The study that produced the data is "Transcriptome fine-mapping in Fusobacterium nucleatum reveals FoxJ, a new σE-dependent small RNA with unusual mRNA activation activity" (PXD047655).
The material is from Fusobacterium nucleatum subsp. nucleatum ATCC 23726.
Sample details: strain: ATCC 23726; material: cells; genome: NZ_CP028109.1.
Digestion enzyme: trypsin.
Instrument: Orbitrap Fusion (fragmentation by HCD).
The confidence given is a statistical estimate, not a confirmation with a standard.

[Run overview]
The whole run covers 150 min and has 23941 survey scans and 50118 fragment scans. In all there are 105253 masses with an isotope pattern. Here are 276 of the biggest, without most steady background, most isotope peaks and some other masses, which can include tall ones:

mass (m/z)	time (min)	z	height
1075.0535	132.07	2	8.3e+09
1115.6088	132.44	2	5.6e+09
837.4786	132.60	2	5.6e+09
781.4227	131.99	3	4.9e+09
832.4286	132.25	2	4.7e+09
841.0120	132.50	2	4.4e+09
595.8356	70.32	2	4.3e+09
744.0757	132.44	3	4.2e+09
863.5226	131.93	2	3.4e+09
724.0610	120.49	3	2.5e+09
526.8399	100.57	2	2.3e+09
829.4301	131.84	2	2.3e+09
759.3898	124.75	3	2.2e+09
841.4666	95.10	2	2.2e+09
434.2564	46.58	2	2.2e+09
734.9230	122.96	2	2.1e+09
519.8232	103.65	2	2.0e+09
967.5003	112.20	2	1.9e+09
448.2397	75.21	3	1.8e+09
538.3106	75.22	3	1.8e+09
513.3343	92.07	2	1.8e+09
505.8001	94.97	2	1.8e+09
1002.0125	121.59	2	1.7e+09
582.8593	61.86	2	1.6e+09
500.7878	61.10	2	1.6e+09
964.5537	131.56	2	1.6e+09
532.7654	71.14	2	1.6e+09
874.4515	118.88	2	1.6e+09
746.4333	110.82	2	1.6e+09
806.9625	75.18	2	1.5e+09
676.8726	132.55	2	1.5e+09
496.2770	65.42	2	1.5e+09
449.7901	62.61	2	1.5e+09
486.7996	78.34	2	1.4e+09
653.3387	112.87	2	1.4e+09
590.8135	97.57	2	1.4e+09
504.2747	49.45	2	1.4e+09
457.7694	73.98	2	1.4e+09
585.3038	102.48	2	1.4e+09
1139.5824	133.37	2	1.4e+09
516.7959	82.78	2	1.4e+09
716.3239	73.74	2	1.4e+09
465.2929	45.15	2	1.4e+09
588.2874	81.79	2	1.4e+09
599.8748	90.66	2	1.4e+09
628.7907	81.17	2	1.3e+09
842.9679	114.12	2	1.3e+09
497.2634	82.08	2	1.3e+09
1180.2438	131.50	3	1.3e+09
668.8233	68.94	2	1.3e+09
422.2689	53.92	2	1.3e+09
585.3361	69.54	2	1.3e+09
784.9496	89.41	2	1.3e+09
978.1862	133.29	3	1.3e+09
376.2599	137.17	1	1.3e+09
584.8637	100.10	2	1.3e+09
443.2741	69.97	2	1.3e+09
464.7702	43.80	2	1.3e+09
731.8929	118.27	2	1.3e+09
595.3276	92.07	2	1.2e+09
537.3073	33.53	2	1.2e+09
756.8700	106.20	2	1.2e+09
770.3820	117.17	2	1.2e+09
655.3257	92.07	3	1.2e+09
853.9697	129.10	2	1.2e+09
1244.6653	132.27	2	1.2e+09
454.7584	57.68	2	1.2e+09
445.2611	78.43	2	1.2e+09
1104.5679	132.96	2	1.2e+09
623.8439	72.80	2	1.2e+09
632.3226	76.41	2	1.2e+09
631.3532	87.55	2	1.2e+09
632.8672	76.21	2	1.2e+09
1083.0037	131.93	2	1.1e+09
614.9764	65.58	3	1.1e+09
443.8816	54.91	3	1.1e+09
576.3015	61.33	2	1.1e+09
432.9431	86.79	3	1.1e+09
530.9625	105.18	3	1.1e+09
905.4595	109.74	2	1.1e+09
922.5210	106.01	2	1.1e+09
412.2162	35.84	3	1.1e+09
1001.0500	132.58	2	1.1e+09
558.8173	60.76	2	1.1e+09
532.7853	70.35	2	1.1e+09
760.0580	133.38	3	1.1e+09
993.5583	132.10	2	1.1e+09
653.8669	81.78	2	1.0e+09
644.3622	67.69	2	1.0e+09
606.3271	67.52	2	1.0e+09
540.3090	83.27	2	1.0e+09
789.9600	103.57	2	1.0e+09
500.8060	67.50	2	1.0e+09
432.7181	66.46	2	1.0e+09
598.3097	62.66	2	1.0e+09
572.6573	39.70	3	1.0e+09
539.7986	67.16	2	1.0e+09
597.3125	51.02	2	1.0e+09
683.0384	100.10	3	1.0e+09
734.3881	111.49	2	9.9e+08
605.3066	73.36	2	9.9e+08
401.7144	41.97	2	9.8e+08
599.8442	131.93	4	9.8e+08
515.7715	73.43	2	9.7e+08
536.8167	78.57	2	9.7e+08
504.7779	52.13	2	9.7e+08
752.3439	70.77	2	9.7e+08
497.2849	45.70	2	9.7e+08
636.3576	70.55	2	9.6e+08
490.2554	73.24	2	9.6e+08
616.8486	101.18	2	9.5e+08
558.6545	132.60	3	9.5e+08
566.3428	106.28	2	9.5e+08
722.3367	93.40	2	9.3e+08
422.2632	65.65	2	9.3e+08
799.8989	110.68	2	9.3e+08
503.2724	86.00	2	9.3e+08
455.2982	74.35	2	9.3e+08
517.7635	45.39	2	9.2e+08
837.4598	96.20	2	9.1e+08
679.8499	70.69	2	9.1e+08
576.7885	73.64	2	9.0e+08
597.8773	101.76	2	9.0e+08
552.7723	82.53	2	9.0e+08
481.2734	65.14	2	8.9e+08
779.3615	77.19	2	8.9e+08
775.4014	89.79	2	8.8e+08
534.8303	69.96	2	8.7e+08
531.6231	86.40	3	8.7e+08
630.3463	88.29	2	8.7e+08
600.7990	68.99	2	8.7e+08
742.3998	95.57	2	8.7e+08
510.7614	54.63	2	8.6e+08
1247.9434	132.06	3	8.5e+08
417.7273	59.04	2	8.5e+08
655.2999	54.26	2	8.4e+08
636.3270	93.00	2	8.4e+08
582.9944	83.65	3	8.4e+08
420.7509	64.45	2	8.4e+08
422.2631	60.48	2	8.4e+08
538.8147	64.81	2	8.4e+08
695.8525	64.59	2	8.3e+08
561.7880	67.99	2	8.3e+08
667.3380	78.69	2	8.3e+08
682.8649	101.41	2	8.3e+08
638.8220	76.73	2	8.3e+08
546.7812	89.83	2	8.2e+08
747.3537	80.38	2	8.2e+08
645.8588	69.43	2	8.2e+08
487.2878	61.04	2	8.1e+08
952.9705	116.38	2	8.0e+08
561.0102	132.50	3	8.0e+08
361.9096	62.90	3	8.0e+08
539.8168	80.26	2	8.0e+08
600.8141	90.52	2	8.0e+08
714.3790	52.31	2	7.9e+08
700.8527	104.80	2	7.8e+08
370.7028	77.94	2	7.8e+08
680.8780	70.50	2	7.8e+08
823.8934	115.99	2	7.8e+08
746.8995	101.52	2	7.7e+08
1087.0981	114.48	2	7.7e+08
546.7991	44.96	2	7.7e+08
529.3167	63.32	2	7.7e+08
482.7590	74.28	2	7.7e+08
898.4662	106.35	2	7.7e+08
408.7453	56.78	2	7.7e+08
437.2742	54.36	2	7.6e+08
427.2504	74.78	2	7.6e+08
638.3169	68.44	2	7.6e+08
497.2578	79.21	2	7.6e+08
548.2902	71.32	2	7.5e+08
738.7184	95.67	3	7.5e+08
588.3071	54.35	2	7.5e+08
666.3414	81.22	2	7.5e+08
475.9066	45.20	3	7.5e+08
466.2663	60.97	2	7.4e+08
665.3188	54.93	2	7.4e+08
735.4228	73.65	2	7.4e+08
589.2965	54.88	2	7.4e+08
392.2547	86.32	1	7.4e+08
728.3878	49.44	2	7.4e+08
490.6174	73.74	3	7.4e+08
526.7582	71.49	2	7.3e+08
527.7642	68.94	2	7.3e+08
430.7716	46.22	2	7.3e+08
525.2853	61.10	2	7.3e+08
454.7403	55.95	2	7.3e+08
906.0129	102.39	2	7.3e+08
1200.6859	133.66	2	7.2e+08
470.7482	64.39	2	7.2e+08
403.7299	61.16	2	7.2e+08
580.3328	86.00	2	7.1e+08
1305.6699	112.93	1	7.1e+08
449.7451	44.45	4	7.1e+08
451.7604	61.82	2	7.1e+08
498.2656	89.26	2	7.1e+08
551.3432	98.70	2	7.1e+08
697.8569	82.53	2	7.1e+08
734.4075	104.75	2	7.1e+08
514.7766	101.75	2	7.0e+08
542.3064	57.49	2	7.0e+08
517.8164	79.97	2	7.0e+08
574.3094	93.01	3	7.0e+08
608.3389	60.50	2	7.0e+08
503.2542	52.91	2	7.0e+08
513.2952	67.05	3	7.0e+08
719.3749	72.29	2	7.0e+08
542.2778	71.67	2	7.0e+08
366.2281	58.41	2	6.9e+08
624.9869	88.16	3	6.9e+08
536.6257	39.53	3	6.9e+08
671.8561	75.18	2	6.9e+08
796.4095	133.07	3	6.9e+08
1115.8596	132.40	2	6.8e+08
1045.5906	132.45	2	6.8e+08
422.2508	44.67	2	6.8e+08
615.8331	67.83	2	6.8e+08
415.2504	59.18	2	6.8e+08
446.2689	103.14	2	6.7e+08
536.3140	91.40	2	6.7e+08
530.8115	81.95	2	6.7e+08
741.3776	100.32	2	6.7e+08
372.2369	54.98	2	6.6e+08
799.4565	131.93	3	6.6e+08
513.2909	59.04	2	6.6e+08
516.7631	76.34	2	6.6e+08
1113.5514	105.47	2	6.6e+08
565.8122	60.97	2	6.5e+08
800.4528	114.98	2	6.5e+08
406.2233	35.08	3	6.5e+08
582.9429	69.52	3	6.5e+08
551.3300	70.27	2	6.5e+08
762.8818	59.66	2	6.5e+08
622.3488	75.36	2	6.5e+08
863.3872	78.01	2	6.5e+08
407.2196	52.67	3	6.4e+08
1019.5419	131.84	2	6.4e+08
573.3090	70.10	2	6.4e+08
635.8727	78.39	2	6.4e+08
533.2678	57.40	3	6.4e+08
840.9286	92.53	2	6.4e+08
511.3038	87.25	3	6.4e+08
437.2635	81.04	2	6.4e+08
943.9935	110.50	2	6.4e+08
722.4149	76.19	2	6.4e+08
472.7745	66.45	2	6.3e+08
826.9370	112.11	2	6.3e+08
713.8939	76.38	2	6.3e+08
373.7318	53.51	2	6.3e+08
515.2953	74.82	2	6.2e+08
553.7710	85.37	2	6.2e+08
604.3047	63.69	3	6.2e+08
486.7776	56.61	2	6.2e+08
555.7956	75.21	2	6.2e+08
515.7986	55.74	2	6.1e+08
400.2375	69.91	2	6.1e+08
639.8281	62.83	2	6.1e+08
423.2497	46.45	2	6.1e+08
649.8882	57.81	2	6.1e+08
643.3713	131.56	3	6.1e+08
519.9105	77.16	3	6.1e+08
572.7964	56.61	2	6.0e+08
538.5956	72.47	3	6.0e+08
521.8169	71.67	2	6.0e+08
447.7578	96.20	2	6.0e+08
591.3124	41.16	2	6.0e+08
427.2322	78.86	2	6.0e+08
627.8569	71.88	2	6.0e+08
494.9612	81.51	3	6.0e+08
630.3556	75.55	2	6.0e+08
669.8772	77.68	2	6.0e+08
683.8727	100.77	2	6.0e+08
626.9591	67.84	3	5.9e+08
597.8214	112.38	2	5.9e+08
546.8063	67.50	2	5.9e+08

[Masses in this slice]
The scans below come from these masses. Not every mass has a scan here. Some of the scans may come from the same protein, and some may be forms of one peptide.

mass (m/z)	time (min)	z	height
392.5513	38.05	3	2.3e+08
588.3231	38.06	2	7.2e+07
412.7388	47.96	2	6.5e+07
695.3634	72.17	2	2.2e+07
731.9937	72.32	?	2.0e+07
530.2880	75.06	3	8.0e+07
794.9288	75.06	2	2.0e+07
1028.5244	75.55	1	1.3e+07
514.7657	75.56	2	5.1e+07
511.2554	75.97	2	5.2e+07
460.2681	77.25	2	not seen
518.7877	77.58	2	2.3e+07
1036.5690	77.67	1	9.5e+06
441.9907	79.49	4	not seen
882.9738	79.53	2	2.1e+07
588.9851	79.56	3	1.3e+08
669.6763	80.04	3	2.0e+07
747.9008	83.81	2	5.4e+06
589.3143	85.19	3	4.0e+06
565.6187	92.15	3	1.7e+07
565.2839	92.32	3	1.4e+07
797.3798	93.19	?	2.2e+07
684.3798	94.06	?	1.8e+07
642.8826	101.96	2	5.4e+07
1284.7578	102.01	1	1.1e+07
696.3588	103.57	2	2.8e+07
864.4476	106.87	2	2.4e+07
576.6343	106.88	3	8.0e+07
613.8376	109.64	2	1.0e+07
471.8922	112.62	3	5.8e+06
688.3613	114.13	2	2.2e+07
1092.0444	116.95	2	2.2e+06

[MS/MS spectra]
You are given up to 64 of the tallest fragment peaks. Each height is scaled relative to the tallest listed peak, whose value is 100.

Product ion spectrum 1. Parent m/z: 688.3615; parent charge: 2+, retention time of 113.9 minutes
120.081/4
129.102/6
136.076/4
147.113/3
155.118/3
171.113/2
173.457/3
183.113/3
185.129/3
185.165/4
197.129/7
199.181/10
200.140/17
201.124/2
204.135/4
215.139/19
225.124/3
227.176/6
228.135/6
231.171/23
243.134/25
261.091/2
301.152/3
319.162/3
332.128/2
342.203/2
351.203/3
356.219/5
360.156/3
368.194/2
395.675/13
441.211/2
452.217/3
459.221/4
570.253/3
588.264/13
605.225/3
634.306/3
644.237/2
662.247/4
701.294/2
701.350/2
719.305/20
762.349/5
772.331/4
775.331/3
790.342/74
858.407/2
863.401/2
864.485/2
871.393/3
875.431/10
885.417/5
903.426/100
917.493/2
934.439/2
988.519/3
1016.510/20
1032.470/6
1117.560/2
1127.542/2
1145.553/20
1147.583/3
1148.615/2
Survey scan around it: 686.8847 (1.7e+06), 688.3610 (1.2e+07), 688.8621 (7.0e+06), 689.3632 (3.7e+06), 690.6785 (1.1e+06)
Annotation: {"231.171": "y2", "301.152": "b3", "459.221": "b5", "588.264": "b6", "719.305": "b7", "360.156": "b7++", "790.342": "b8", "395.675": "b8++", "903.426": "b9", "452.217": "b9++", "1016.510": "b10", "1145.553": "b11", "342.203": "y3-H2O", "441.211": "b5-H2O", "570.253": "b6-H2O", "701.294": "b7-H2O", "772.331": "b8-H2O", "885.417": "b9-H2O", "1127.542": "b11-H2O", "762.349": "a8", "875.431": "a9", "988.519": "a10", "1117.560": "a11", "185.129": "int(AI)", "199.181": "int(II-CO)", "215.139": "int(IE-CO)", "225.124": "int(IE-H2O)", "227.176": "int(II)", "243.134": "int(IE)", "261.091": "int(EM)", "332.128": "int(AEM)", "356.219": "int(IIE)"}
Match: KGDSAEMAIIELV
How sure: confident, 99%
Source protein: Large ribosomal subunit protein bL17 (rplQ, Q8RE45)

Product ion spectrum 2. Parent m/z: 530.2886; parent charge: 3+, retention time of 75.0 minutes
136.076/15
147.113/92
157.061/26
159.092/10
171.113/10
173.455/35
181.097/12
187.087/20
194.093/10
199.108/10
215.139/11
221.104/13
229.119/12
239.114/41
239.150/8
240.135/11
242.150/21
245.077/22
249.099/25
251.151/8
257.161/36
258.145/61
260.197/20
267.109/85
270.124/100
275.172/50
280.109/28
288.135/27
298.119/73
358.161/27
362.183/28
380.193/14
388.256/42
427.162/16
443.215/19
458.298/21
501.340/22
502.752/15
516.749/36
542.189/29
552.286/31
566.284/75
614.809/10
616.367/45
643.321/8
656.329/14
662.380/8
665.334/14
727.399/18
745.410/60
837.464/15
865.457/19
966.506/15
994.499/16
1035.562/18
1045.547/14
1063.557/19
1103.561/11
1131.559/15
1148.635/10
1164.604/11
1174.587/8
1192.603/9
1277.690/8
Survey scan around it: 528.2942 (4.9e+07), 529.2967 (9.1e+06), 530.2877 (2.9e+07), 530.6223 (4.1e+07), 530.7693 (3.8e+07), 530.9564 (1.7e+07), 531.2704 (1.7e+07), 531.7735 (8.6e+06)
Annotation: {"147.113": "y1", "260.197": "y2", "458.298": "y4", "267.109": "b2", "380.193": "b3", "443.215": "b7++", "516.749": "b8++", "1131.559": "b9", "566.284": "b9++", "614.809": "b10++", "665.334": "b11++", "249.099": "b2-H2O", "362.183": "b3-H2O", "656.329": "b11-H2O++", "239.114": "a2", "1103.561": "a9", "136.076": "Imm-Y"}
Match: HELYADRFVPTLK
How sure: confident, 99%
Source protein: Metallo-beta-lactamase domain protein (HMPREF0397_1738, D5REV3)
Probably co-isolated: EWEDIIQK, charge 2, m/z 530.77; its peaks: y2 275.172, y3 388.256, y4 501.340, y5 616.367, y6 745.410

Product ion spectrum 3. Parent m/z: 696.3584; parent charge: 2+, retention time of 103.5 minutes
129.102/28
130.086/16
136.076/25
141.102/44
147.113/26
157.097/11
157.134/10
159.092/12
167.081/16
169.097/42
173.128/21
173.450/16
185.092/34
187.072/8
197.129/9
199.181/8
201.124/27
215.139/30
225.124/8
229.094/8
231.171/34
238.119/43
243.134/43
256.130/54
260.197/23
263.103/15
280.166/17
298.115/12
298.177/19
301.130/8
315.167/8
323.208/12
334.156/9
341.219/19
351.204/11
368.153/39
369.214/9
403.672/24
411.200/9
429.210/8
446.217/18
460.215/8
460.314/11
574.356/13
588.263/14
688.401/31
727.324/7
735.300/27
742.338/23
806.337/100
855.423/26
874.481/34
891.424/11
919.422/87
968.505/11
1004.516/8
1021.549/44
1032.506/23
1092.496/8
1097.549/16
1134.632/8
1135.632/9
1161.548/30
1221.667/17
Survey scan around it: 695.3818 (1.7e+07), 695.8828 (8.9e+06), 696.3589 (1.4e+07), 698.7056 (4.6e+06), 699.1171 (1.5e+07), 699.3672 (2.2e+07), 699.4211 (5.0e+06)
Against scan 1, this peptide measures about 15.99 Da heavier. Recurring here: that scan's b6 and y2. Moved by the same mass, divided by the ion's charge: scan 1's b7 to 735.300, b7++ to 368.153, b8 to 806.337, b8++ to 403.672, b9 to 919.422.
Annotation: {"231.171": "y2", "588.263": "b6", "735.300": "b7", "368.153": "b7++", "806.337": "b8", "403.672": "b8++", "919.422": "b9", "460.215": "b9++", "1032.506": "b10", "1161.548": "b11", "169.097": "b2-NH3", "742.338": "b8-CH4SO", "855.423": "b9-CH4SO", "968.505": "b10-CH4SO", "1097.549": "b11-CH4SO", "891.424": "a9", "1004.516": "a10"}
Match: KGDSAEM[Oxidation]AIIELV
How sure: confident, 99%
Source protein: Large ribosomal subunit protein bL17 (rplQ, Q8RE45)
Probably co-isolated: APSIFWNNSLIK, charge 2, m/z 695.38; its peaks: y1 147.113, b3 256.130, y2 260.197, b4 369.214, y4 460.314, y5 574.356, y6 688.401, y7 874.481, y8 1021.549, y9 1134.632, y10 1221.667

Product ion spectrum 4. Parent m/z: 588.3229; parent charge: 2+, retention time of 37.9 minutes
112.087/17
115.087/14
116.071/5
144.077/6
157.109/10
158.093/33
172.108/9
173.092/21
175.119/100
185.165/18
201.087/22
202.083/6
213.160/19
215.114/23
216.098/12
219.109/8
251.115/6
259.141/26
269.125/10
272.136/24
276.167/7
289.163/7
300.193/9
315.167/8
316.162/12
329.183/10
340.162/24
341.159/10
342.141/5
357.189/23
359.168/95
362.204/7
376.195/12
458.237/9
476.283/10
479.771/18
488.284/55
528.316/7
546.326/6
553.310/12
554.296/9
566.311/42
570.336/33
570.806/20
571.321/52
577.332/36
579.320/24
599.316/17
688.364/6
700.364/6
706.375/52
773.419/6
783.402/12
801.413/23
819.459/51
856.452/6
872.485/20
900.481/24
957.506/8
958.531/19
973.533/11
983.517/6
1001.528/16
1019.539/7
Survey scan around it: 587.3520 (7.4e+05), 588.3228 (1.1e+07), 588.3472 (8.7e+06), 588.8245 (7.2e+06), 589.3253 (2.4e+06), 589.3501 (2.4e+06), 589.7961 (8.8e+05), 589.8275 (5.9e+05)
Annotation: {"175.119": "y1", "276.167": "y2", "476.283": "y4", "577.332": "y5", "706.375": "y6", "819.459": "y7", "488.284": "y8++", "201.087": "b2", "357.189": "b3", "599.316": "b5", "700.364": "b6", "801.413": "b7", "900.481": "b8", "1001.528": "b9", "157.109": "y1-H2O", "158.093": "y1-NH3", "259.141": "y2-NH3", "688.364": "y6-H2O", "958.531": "y8-NH3", "479.771": "y8-NH3++", "340.162": "b3-NH3", "783.402": "b7-H2O", "983.517": "b9-H2O", "173.092": "a2", "571.321": "a5", "773.419": "a7", "872.485": "a8", "973.533": "a9", "579.320": "prec-H2O++", "112.087": "Imm-R-NH3"}
Match: AERIETTVTR
How sure: confident, 99%
Source protein: Large ribosomal subunit protein bL17 (rplQ, Q8RE45)

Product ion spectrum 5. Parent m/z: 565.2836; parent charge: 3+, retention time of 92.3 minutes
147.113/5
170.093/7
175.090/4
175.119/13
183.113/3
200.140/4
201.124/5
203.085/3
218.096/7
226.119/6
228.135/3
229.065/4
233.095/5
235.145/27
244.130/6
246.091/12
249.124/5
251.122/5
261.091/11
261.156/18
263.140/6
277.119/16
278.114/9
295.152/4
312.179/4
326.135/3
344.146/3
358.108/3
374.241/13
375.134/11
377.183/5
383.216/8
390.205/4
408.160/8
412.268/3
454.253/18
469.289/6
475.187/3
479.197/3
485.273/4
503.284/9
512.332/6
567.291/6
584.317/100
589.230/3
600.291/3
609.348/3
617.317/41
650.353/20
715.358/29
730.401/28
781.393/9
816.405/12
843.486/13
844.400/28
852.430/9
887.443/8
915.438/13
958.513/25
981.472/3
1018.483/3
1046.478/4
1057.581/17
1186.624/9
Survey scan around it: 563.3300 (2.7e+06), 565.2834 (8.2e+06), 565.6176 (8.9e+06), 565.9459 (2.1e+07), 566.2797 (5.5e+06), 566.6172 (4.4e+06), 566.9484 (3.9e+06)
Annotation: {"175.119": "y1", "312.179": "y2", "383.216": "y3", "454.253": "y4", "617.317": "y5", "730.401": "y6", "843.486": "y7", "958.513": "y8", "1057.581": "y9", "1186.624": "y10", "263.140": "b2", "377.183": "b3", "295.152": "y2-NH3", "600.291": "y5-NH3", "235.145": "a2", "326.135": "int(EVD-H2O)", "344.146": "int(EVD)", "375.134": "int(NME)", "475.187": "int(MEVD)"}
Match: VYNMEVDIIYAAHR
How sure: confident, 99%
Source protein: Metallo-beta-lactamase domain protein (HMPREF0397_1738, D5REV3)
Probably co-isolated: RIAAGDMEAMFELNK, charge 3, m/z 565.94; its peaks: y1 147.113, y2 261.156, y3 374.241, b4 412.268, b5 469.289, y4 503.284, b6 584.317, y5 650.353, b7 715.358, y6 781.393, b8 844.400, y7 852.430, b9 915.438, y8 981.472, b10 1046.478

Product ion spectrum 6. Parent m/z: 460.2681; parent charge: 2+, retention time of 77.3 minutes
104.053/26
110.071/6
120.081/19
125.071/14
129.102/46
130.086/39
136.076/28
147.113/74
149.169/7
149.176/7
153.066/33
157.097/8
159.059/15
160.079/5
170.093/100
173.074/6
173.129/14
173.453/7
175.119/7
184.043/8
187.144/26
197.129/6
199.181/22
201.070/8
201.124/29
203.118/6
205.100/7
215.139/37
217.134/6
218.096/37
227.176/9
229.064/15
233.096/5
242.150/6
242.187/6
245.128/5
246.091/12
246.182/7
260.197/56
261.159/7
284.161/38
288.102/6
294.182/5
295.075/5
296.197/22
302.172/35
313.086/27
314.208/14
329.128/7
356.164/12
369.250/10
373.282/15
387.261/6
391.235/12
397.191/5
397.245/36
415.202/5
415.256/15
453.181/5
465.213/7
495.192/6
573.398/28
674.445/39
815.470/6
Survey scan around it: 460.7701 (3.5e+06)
Annotation: {"147.113": "y1", "260.197": "y2", "373.282": "y3", "573.398": "y5", "674.445": "y6", "246.091": "b2", "129.102": "y1-H2O", "130.086": "y1-NH3", "242.187": "y2-H2O", "229.064": "b2-NH3", "329.128": "b3-H2O", "218.096": "a2", "284.161": "int(TIS-H2O)", "296.197": "int(ISL-H2O)", "302.172": "int(TIS)", "314.208": "int(ISL)", "415.256": "int(TISL)", "104.053": "Imm-M"}
Match: NMTISLIK
How sure: confident, 99%
Source protein: Large ribosomal subunit protein bL17 (rplQ, Q8RE45)

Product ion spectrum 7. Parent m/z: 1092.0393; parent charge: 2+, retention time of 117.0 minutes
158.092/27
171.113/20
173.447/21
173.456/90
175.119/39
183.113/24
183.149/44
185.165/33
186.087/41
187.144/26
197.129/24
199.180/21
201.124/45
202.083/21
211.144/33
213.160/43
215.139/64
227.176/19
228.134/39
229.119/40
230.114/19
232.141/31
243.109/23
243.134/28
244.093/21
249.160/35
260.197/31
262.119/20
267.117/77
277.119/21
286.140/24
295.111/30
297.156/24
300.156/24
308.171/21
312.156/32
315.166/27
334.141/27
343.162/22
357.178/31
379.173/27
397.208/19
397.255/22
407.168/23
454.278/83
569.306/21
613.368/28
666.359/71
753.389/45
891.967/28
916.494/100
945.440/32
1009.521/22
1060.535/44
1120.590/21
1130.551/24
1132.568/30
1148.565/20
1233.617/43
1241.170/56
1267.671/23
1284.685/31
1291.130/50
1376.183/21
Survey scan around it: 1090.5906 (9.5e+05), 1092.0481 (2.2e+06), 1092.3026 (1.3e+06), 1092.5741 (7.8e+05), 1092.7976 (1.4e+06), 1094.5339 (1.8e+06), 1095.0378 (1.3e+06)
Annotation: none made
Match: not identified

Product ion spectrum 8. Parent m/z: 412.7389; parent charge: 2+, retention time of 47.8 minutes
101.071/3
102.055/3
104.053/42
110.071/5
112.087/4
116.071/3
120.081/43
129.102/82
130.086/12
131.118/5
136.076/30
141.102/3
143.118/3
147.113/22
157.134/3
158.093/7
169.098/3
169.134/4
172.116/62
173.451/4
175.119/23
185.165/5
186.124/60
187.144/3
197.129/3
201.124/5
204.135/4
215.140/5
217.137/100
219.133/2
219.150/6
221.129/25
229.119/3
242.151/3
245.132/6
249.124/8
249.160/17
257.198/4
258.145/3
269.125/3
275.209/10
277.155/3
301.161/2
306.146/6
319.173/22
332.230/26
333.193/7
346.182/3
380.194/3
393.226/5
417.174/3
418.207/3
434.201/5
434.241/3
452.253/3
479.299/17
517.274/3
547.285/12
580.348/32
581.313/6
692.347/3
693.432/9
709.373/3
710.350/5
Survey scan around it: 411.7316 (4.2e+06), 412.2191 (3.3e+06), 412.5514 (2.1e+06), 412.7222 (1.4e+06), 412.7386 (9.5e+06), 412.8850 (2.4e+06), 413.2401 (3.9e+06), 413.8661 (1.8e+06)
Annotation: {"147.113": "y1", "275.209": "y2", "332.230": "y3", "479.299": "y4", "580.348": "y5", "693.432": "y6", "245.132": "b2", "346.182": "b3", "129.102": "y1-H2O", "130.086": "y1-NH3", "257.198": "y2-H2O", "217.137": "a2", "306.146": "int(TFG)", "333.193": "int(FGK)", "434.241": "int(TFGK)", "104.053": "Imm-M", "120.081": "Imm-F"}
Match: MITFGKK
How sure: confident, 99%
Source protein: Large ribosomal subunit protein bL17 (rplQ, Q8RE45)

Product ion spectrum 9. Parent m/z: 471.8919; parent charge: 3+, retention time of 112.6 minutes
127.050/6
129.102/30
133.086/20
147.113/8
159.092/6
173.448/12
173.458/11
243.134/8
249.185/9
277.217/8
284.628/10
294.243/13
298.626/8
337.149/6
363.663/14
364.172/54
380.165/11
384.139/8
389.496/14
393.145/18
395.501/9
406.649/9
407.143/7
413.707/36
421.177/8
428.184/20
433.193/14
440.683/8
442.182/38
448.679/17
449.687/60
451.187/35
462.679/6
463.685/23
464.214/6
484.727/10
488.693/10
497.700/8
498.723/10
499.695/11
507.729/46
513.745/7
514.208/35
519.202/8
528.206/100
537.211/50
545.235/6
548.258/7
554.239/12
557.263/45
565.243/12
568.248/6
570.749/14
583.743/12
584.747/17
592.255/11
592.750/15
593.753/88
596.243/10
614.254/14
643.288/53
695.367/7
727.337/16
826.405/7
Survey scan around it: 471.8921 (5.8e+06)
Annotation: {"695.367": "y6", "826.405": "y7", "592.255": "b11++", "583.743": "b11-NH3++"}
Match: KGDSAEMAIIELV and a calcium ion in place of two protons (+37.947 Da), position not fixed by the fragments
How sure: tentative, 40%
Source protein: Large ribosomal subunit protein bL17 (rplQ, Q8RE45), if the peptide is right

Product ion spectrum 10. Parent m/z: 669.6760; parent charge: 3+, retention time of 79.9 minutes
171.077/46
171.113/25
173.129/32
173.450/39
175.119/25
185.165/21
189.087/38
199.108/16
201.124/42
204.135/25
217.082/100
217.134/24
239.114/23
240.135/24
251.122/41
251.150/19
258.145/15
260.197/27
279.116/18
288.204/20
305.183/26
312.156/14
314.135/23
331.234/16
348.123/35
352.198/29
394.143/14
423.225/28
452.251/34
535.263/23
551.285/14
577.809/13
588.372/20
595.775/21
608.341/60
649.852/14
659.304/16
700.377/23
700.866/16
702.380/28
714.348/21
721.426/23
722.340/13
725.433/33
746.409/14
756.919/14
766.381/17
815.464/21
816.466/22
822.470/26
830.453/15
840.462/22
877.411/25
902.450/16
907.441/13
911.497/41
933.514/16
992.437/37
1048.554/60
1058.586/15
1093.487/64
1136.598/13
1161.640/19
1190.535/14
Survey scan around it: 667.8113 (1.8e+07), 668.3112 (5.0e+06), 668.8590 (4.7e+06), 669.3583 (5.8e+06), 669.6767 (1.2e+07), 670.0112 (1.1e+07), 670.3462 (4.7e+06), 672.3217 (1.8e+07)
Annotation: {"260.197": "y2", "331.234": "y3", "588.372": "y6", "725.433": "y7", "840.462": "y8", "911.497": "y9", "1048.554": "y10", "1161.640": "y11", "649.852": "y12++", "700.377": "y13++", "756.919": "y14++", "830.453": "y15++", "217.082": "b2", "348.123": "b3", "189.087": "a2", "240.135": "int(SGL-H2O)", "258.145": "int(SGL)", "352.198": "int(LTH)"}
Match: TDMFLTHLHADHSGLALK
How sure: confident, 99%
Source protein: Metallo-beta-lactamase domain protein (HMPREF0397_1738, D5REV3)
Probably co-isolated: MFDKLEEVVAR, charge 2, m/z 668.85; its peaks: y1 175.119, b2 279.116, b3 394.143, y6 702.380, y7 815.464, y9 1058.586

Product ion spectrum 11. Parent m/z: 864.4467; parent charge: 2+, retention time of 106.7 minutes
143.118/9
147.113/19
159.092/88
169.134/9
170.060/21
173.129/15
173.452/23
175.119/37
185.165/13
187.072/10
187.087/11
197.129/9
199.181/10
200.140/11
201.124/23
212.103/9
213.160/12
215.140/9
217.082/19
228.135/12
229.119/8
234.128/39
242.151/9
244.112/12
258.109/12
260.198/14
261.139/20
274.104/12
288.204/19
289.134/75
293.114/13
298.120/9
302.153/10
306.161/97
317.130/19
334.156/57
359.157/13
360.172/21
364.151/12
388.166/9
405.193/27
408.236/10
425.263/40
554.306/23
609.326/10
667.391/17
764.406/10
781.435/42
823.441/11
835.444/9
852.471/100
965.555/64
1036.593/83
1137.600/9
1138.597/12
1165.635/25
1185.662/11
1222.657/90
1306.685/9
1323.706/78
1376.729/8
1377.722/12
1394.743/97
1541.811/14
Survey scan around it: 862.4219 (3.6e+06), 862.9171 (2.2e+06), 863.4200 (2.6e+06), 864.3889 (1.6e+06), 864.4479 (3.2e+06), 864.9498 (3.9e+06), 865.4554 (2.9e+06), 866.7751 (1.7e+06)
Annotation: {"175.119": "y1", "288.204": "y2", "425.263": "y3", "554.306": "y4", "667.391": "y5", "781.435": "y6", "852.471": "y7", "965.555": "y8", "1036.593": "y9", "1165.635": "y10", "1222.657": "y11", "1323.706": "y12", "1394.743": "y13", "1541.811": "y14", "334.156": "b2", "405.193": "b3", "408.236": "y3-NH3", "764.406": "y6-NH3", "835.444": "y7-NH3", "1306.685": "y12-NH3", "1376.729": "y13-H2O", "1377.722": "y13-NH3", "306.161": "a2", "187.072": "int(GE)", "200.140": "int(NL-CO)", "228.135": "int(NL)", "258.109": "int(GEA)", "359.157": "int(ATGE)", "159.092": "Imm-W"}
Match: WFATGEALANLEHLR
How sure: confident, 99%
Source protein: Metallo-beta-lactamase domain protein (HMPREF0397_1738, D5REV3)

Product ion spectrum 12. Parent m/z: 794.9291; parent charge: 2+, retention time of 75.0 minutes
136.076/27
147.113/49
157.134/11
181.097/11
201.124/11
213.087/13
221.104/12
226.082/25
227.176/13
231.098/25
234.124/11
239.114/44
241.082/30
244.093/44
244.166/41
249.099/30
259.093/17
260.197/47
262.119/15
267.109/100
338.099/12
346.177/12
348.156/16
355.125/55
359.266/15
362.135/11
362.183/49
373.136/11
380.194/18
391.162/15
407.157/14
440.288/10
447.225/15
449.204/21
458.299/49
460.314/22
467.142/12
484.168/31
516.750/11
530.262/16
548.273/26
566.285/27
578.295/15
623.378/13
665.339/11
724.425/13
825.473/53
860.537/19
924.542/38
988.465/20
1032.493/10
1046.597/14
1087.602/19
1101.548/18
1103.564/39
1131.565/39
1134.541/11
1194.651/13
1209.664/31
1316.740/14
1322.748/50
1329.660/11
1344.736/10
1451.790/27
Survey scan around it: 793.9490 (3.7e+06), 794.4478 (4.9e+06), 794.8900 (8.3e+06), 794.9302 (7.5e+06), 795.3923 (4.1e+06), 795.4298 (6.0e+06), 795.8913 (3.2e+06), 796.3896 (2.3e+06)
Same neutral mass as scan 2, at another charge and at about the same time. Shared peaks include that scan's b3, b8++, b9, b9++, b11++, y1, y2 and y4.
Annotation: {"147.113": "y1", "260.197": "y2", "458.299": "y4", "860.537": "y7", "1046.597": "y9", "1209.664": "y10", "1322.748": "y11", "1451.790": "y12", "267.109": "b2", "380.194": "b3", "1032.493": "b8", "516.750": "b8++", "1131.565": "b9", "566.285": "b9++", "1329.660": "b11", "665.339": "b11++", "440.288": "y4-H2O", "249.099": "b2-H2O", "362.183": "b3-H2O", "239.114": "a2", "1103.564": "a9", "136.076": "Imm-Y"}
Match: HELYADRFVPTLK
How sure: confident, 99%
Source protein: Metallo-beta-lactamase domain protein (HMPREF0397_1738, D5REV3)
Probably co-isolated: EENEYVTTYTVIK, charge 2, m/z 794.89; its peaks: b2 259.093, y3 359.266, b3 373.136, y4 460.314, y5 623.378, y6 724.425, y7 825.473, y8 924.542, y9 1087.602

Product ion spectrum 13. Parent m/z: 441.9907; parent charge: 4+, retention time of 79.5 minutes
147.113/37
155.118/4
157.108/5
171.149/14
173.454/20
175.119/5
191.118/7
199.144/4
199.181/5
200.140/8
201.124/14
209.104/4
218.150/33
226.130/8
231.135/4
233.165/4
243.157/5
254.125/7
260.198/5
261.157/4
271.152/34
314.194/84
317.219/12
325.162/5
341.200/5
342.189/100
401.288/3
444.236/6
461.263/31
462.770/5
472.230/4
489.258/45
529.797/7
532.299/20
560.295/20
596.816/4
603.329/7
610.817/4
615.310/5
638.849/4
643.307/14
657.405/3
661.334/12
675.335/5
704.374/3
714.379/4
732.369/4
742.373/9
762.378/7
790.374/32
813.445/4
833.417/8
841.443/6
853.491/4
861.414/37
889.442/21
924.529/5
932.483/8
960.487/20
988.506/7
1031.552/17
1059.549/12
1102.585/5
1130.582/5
Annotation: {"147.113": "y1", "218.150": "y2", "317.219": "y3", "529.797": "y9++", "603.329": "y10++", "638.849": "y11++", "271.152": "b2", "342.189": "b3", "489.258": "b4", "560.295": "b5", "610.817": "b10++", "675.335": "b11++", "200.140": "y2-H2O", "201.124": "y2-NH3", "254.125": "b2-NH3", "325.162": "b3-NH3", "472.230": "b4-NH3", "243.157": "a2", "314.194": "a3", "461.263": "a4", "532.299": "a5", "171.149": "int(VV-CO)", "199.144": "int(VV)"}
Match: RNAFAFLRDEEVVAK
How sure: confident, 99%
Source protein: Large ribosomal subunit protein bL17 (rplQ, Q8RE45)

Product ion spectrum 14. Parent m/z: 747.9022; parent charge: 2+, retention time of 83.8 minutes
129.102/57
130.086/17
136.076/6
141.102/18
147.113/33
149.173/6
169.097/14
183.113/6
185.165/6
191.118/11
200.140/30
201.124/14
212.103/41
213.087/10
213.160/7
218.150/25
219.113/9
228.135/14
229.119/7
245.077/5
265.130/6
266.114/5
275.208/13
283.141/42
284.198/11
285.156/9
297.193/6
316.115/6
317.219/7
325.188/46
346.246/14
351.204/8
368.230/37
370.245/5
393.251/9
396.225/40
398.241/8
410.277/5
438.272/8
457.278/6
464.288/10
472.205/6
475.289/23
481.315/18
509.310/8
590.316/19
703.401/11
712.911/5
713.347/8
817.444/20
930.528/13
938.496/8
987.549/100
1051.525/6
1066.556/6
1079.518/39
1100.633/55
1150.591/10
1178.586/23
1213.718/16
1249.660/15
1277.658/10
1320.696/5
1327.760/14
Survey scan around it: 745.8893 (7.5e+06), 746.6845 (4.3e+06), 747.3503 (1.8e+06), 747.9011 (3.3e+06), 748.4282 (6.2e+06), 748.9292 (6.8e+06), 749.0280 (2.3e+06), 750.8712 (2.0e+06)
Against scan 13, the neutral mass is about 270.14 Da lighter. Recurring here: scan 13's y1, y2 and y3. Shifted by that mass: that scan's b4 to 219.113 (b2 here).
Annotation: {"147.113": "y1", "218.150": "y2", "317.219": "y3", "219.113": "b2", "1079.518": "b9", "1178.586": "b10", "1277.658": "b11", "129.102": "y1-H2O", "130.086": "y1-NH3", "200.140": "y2-H2O", "201.124": "y2-NH3", "191.118": "a2", "1051.525": "a9", "1150.591": "a10", "1249.660": "a11"}
Match: AFAFLRDEEVVAK
How sure: leaning, 80%
Source protein: Large ribosomal subunit protein bL17 (rplQ, Q8RE45), if the peptide is right

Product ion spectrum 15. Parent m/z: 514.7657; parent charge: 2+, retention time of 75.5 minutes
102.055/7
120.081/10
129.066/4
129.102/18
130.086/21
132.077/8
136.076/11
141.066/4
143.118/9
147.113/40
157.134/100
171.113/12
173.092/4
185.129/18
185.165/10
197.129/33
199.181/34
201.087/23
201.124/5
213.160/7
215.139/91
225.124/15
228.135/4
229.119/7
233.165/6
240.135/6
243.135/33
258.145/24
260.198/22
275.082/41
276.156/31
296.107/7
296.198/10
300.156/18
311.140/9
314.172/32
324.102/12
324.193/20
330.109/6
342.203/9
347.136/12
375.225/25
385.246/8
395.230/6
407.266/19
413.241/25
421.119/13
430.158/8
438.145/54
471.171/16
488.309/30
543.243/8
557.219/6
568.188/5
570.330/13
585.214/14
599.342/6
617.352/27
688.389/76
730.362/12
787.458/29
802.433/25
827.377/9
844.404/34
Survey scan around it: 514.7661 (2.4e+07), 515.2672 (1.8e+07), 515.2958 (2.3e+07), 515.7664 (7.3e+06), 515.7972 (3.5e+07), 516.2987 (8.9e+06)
Annotation: {"147.113": "y1", "260.198": "y2", "407.266": "y3", "570.330": "y4", "730.362": "y5", "844.404": "y6", "185.129": "b2", "129.102": "y1-H2O", "130.086": "y1-NH3", "827.377": "y6-NH3", "157.134": "a2", "438.145": "int(NC[Carbamidomethyl]Y)", "471.171": "int(C[Carbamidomethyl]YF)", "585.214": "int(NC[Carbamidomethyl]YF)", "120.081": "Imm-F", "136.076": "Imm-Y"}
Match: ALNC[Carbamidomethyl]YFIK
How sure: confident, 99%
Source protein: Metallo-beta-lactamase domain protein (HMPREF0397_1738, D5REV3)
Probably co-isolated: LIGGAEDILK, charge 2, m/z 514.80; its peaks: y4 488.309, y5 617.352, y6 688.389, y8 802.433

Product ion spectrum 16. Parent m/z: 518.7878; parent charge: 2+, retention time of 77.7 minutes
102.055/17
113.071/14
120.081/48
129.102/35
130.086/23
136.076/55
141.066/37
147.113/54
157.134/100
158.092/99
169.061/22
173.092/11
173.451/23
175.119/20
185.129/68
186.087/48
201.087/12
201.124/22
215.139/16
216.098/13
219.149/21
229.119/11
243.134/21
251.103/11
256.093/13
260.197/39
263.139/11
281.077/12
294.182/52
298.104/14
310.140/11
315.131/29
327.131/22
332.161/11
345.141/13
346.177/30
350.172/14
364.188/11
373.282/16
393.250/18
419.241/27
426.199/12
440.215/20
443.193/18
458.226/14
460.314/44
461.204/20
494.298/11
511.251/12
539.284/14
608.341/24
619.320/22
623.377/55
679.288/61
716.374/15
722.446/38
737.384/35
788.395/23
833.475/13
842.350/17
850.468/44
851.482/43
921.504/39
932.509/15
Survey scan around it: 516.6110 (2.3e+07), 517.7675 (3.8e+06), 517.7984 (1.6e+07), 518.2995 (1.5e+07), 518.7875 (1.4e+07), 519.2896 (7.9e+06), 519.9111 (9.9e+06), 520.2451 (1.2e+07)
Annotation: {"147.113": "y1", "260.197": "y2", "373.282": "y3", "460.314": "y4", "623.377": "y5", "722.446": "y6", "851.482": "y7", "186.087": "b2", "315.131": "b3", "129.102": "y1-H2O", "130.086": "y1-NH3", "833.475": "y7-H2O", "169.061": "b2-NH3", "298.104": "b3-NH3", "158.092": "a2", "332.161": "int(VYS-H2O)", "346.177": "int(YSL-H2O)", "350.172": "int(VYS)", "364.188": "int(YSL)", "102.055": "Imm-E", "136.076": "Imm-Y"}
Match: NAEVYSLLK
How sure: confident, 99%
Source protein: Metallo-beta-lactamase domain protein (HMPREF0397_1738, D5REV3)

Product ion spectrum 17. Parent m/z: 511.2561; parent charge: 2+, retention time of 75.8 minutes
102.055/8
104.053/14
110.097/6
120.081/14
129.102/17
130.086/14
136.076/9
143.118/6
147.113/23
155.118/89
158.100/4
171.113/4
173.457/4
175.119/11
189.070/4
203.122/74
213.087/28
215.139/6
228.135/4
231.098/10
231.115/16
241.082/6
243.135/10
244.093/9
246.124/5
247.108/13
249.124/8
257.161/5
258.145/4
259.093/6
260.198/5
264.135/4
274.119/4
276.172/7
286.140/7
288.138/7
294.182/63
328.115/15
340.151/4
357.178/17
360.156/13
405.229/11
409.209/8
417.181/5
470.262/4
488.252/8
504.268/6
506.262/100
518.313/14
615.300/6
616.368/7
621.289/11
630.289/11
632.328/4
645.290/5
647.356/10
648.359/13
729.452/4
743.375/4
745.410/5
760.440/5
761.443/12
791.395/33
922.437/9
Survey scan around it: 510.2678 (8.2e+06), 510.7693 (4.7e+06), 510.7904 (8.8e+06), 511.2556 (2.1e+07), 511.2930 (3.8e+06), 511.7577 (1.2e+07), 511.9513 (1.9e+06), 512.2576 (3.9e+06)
Annotation: {"147.113": "y1", "294.182": "y2", "409.209": "y3", "506.262": "y4", "621.289": "y5", "791.395": "y7", "922.437": "y8", "231.115": "b2", "288.138": "b3", "129.102": "y1-H2O", "130.086": "y1-NH3", "276.172": "y2-H2O", "488.252": "y4-H2O", "203.122": "a2", "143.118": "int(GI-CO)", "171.113": "int(GI)", "189.070": "int(MG)", "213.087": "int(DP)", "286.140": "int(GID)", "328.115": "int(DPD)", "360.156": "int(PDF)", "417.181": "int(MGID)", "104.053": "Imm-M", "120.081": "Imm-F"}
Match: VMGIDPDFK
How sure: confident, 99%
Source protein: Metallo-beta-lactamase domain protein (HMPREF0397_1738, D5REV3)
Probably co-isolated: EELEIMVR, charge 2, m/z 509.77; its peaks: y1 175.119, b2 259.093, y3 405.229, y4 518.313, y5 647.356, y6 760.440

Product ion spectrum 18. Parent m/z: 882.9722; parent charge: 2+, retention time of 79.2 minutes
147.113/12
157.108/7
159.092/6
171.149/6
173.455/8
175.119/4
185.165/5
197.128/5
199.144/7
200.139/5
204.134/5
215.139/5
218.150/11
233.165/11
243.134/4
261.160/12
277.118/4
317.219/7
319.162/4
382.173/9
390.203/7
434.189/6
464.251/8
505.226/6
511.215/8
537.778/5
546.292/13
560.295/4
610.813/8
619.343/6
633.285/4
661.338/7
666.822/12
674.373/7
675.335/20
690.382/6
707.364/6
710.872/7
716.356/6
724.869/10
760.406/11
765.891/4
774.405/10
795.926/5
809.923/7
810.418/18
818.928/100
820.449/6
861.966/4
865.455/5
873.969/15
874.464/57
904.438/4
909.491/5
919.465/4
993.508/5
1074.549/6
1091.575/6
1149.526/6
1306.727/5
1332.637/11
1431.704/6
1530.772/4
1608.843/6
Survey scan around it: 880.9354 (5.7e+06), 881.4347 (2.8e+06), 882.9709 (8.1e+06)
The same neutral mass as scan 13, in a different charge state and at about the same time. Recurring here: scan 13's b5, b10++, b11++, y1, y2 and y3.
Annotation: {"147.113": "y1", "218.150": "y2", "317.219": "y3", "674.373": "y6", "1608.843": "y14", "560.295": "b5", "707.364": "b6", "820.449": "b7", "1091.575": "b9", "546.292": "b9++", "610.813": "b10++", "675.335": "b11++", "724.869": "b12++", "774.405": "b13++", "809.923": "b14++", "200.139": "y2-H2O", "464.251": "y8-H2O++", "795.926": "y14-H2O++", "1074.549": "b9-NH3", "537.778": "b9-NH3++", "1332.637": "b11-NH3", "666.822": "b11-NH3++", "1431.704": "b12-NH3", "716.356": "b12-NH3++", "1530.772": "b13-NH3", "765.891": "b13-NH3++", "873.969": "prec-H2O++", "874.464": "prec-NH3++", "171.149": "int(VV-CO)", "199.144": "int(VV)", "233.165": "int(FL-CO)", "261.160": "int(FL)"}
Match: RNAFAFLRDEEVVAK
How sure: confident, 99%
Source protein: Large ribosomal subunit protein bL17 (rplQ, Q8RE45)

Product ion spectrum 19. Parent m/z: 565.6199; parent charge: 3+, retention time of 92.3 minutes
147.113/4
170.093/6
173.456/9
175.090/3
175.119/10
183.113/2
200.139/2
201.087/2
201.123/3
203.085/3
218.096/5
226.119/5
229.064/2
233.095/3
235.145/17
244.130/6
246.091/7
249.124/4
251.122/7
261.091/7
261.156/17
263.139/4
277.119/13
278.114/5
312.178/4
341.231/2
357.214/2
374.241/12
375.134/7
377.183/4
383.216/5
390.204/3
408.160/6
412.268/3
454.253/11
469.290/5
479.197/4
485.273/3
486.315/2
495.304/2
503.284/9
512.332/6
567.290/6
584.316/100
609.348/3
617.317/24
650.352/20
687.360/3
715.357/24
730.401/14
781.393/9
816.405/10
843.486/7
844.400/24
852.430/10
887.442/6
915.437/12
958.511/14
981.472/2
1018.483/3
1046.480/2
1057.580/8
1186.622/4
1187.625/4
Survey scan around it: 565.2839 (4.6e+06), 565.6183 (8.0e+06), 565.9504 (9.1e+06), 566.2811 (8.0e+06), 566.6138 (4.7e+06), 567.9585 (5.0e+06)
Annotation: {"175.119": "y1", "312.178": "y2", "383.216": "y3", "454.253": "y4", "617.317": "y5", "730.401": "y6", "843.486": "y7", "958.511": "y8", "1057.580": "y9", "1186.622": "y10", "263.139": "b2", "377.183": "b3", "235.145": "a2", "375.134": "int(NME)", "1187.625": "y10 M+1"}
Match: VYNMEVDIIYAAHR at M+1
How sure: fairly confident, 90%
Source protein: Metallo-beta-lactamase domain protein (HMPREF0397_1738, D5REV3)
Probably co-isolated: RIAAGDMEAMFELNK, charge 3, m/z 565.94; its peaks: y1 147.113, y2 261.156, b3 341.231, y3 374.241, b4 412.268, b5 469.290, y4 503.284, b6 584.316, y5 650.352, b7 715.357, y6 781.393, b8 844.400, y7 852.430, b9 915.437, y8 981.472, b10 1046.480

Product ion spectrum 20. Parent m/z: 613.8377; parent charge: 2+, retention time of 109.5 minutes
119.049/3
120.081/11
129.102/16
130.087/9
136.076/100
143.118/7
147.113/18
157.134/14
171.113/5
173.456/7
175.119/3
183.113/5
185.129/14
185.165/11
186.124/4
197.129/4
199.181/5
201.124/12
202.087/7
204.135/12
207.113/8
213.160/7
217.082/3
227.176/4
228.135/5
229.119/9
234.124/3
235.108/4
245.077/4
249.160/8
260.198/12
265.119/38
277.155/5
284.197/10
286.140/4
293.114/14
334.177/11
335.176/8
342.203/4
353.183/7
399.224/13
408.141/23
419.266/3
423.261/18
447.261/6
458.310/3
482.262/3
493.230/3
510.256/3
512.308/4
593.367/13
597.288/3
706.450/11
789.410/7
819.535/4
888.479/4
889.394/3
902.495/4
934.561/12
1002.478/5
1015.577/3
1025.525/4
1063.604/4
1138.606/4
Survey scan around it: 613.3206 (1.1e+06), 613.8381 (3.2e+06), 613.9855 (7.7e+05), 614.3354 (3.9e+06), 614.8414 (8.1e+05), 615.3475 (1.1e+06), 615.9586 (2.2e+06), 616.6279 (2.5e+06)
Annotation: {"147.113": "y1", "260.198": "y2", "423.261": "y3", "593.367": "y5", "706.450": "y6", "819.535": "y7", "934.561": "y8", "1063.604": "y9", "293.114": "b2", "408.141": "b3", "129.102": "y1-H2O", "130.087": "y1-NH3", "265.119": "a2", "143.118": "int(LG-CO)", "171.113": "int(LG)", "199.181": "int(IL-CO)", "201.124": "int(DI-CO)", "217.082": "int(ED-CO)", "227.176": "int(IL)", "229.119": "int(DI)", "245.077": "int(ED)", "249.160": "int(IY-CO)", "277.155": "int(IY)", "284.197": "int(ILG)", "334.177": "int(GIY)", "342.203": "int(DIL)", "399.224": "int(DILG)", "447.261": "int(LGIY)", "136.076": "Imm-Y"}
Match: YEDILGIYLK
How sure: confident, 99%
Source protein: Metallo-beta-lactamase domain protein (HMPREF0397_1738, D5REV3)

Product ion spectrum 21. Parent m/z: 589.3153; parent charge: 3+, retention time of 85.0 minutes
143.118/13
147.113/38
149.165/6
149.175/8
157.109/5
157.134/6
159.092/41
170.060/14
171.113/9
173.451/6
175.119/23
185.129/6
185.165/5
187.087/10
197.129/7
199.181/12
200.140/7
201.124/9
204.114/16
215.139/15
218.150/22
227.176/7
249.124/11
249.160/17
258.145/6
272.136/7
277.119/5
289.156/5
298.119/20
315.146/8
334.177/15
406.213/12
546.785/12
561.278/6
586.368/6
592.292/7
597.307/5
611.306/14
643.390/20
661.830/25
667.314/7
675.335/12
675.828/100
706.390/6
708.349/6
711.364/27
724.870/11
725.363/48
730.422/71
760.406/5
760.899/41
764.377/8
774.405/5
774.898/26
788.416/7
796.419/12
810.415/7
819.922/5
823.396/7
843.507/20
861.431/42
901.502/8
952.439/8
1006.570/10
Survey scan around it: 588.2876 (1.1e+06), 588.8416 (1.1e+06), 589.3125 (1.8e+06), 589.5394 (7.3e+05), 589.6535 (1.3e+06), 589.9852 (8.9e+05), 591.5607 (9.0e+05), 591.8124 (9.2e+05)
Relative to scan 13, the neutral mass is about 0.99 Da heavier. Shared peaks include that scan's y1 and y2. Shifted by that mass, divided by the ion's charge: scan 13's b2 to 272.136, b5 to 561.278, b10++ to 611.306, b11++ to 675.828.
Annotation: {"147.113": "y1", "218.150": "y2", "272.136": "b2", "561.278": "b5", "708.349": "b6", "546.785": "b9++", "611.306": "b10++", "675.828": "b11++", "725.363": "b12++", "774.898": "b13++", "810.415": "b14++", "200.140": "y2-H2O", "201.124": "y2-NH3", "796.419": "y14-H2O++", "667.314": "b11-NH3++"}
Match: RN[Deamidated]AFAFLRDEEVVAK
How sure: confident, 98%
Source protein: Large ribosomal subunit protein bL17 (rplQ, Q8RE45)

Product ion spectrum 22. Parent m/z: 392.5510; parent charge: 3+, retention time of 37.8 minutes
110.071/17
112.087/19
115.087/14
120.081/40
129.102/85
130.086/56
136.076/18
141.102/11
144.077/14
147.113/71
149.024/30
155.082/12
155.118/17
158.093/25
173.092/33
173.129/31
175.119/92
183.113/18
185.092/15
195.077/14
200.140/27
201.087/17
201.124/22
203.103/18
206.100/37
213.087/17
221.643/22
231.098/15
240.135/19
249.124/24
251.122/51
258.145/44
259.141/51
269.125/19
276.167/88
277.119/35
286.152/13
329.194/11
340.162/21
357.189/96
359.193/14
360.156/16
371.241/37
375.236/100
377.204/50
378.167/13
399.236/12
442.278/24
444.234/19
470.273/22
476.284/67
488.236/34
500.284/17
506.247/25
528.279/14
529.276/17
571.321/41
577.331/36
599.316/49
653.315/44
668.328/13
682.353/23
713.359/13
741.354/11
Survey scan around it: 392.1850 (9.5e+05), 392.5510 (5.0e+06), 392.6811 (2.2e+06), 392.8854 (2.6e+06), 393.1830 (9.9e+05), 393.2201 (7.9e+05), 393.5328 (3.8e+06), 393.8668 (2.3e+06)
The same neutral mass as scan 4, at another charge and at about the same time. Shared peaks include scan 4's b2, b3, b5, y1, y2, y4 and y5.
Annotation: {"175.119": "y1", "276.167": "y2", "375.236": "y3", "476.284": "y4", "577.331": "y5", "201.087": "b2", "357.189": "b3", "470.273": "b4", "599.316": "b5", "158.093": "y1-NH3", "259.141": "y2-NH3", "340.162": "b3-NH3", "682.353": "b6-H2O", "173.092": "a2", "329.194": "a3", "442.278": "a4", "571.321": "a5", "399.236": "int(ERI)", "500.284": "int(RIET)", "528.279": "int(ERIE)", "112.087": "Imm-R-NH3"}
Match: AERIETTVTR
How sure: confident, 99%
Source protein: Large ribosomal subunit protein bL17 (rplQ, Q8RE45)

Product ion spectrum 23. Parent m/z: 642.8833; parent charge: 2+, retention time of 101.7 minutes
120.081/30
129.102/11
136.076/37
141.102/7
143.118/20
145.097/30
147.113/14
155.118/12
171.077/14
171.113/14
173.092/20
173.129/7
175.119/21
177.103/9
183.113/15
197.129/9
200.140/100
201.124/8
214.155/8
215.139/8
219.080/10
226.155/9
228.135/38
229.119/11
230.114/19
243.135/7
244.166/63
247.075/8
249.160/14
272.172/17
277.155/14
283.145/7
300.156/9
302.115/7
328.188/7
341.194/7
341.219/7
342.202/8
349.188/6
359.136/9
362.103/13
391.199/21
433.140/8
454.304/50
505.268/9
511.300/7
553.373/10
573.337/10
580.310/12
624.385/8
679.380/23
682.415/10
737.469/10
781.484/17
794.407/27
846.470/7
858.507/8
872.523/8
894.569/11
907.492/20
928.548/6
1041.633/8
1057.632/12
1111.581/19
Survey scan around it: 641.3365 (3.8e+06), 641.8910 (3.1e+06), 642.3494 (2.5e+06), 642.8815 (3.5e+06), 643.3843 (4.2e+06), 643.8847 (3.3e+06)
Annotation: {"147.113": "y1", "244.166": "y2", "454.304": "y4", "553.373": "y5", "682.415": "y6", "781.484": "y7", "894.569": "y8", "1057.632": "y9", "228.135": "b2", "391.199": "b3", "129.102": "y1-H2O", "226.155": "y2-H2O", "200.140": "a2", "328.188": "int(VEV)", "342.202": "int(LVE)", "505.268": "int(YLVE)", "136.076": "Imm-Y"}
Match: NIYLVEVPLPK
How sure: confident, 99%
Source protein: Metallo-beta-lactamase domain protein (HMPREF0397_1738, D5REV3)
Probably co-isolated: TAGFLDVYIER, charge 2, m/z 642.34; its peaks: b2 173.092, y1 175.119, b3 230.114, y4 580.310, y5 679.380, y6 794.407, y7 907.492, y9 1111.581

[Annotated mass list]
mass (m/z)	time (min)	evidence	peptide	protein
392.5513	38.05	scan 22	AERIETTVTR	rplQ
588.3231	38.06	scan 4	AERIETTVTR	rplQ
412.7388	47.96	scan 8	MITFGKK	rplQ
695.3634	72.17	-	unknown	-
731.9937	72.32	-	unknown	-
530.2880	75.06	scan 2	HELYADRFVPTLK	Metallo-beta-lactamase domain protein (D5REV3)
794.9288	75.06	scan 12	HELYADRFVPTLK	Metallo-beta-lactamase domain protein (D5REV3)
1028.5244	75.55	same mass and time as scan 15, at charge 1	ALNC[Carbamidomethyl]YFIK	Metallo-beta-lactamase domain protein (D5REV3)
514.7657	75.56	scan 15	ALNC[Carbamidomethyl]YFIK	Metallo-beta-lactamase domain protein (D5REV3)
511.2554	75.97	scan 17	VMGIDPDFK	Metallo-beta-lactamase domain protein (D5REV3)
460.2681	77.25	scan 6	NMTISLIK	rplQ
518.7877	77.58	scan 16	NAEVYSLLK	Metallo-beta-lactamase domain protein (D5REV3)
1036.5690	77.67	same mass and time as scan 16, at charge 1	NAEVYSLLK	Metallo-beta-lactamase domain protein (D5REV3)
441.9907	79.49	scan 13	RNAFAFLRDEEVVAK	rplQ
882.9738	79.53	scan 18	RNAFAFLRDEEVVAK	rplQ
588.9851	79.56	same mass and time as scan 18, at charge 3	RNAFAFLRDEEVVAK	rplQ
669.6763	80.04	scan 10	TDMFLTHLHADHSGLALK	Metallo-beta-lactamase domain protein (D5REV3)
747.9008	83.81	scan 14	AFAFLRDEEVVAK (uncertain)	rplQ, if the peptide is right
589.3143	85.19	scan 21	RN[Deamidated]AFAFLRDEEVVAK	rplQ
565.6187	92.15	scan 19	VYNMEVDIIYAAHR at M+1	Metallo-beta-lactamase domain protein (D5REV3)
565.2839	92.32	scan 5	VYNMEVDIIYAAHR	Metallo-beta-lactamase domain protein (D5REV3)
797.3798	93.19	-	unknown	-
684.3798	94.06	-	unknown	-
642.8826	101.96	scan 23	NIYLVEVPLPK	Metallo-beta-lactamase domain protein (D5REV3)
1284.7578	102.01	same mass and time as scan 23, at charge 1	NIYLVEVPLPK	Metallo-beta-lactamase domain protein (D5REV3)
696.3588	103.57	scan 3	KGDSAEM[Oxidation]AIIELV	rplQ
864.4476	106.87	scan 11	WFATGEALANLEHLR	Metallo-beta-lactamase domain protein (D5REV3)
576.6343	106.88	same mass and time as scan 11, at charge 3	WFATGEALANLEHLR	Metallo-beta-lactamase domain protein (D5REV3)
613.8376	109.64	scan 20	YEDILGIYLK	Metallo-beta-lactamase domain protein (D5REV3)
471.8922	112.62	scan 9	KGDSAEMAIIELV plus a calcium ion in place of two protons (+37.947 Da), site not determined (only a guess)	rplQ, if the peptide is right
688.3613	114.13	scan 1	KGDSAEMAIIELV	rplQ
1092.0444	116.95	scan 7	unknown	-

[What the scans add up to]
- Scans 1, 3, 4, 6, 8, 13, 18, 21 and 22: 5 peptides of Large ribosomal subunit protein bL17 (rplQ, Q8RE45). These scans cover residues 23-40, 51-57, 64-78 and 104-116 of its 116 residues. Scans 9 and 14 may belong here too.
- Scans 2, 5, 10, 11, 12, 15, 16, 17, 19, 20 and 23: 9 peptides of Metallo-beta-lactamase domain protein (HMPREF0397_1738, D5REV3). These scans cover residues 8-18, 23-30, 65-82, 106-127, 205-214, 219-232, 253-261 and 293-307 of its 326 residues.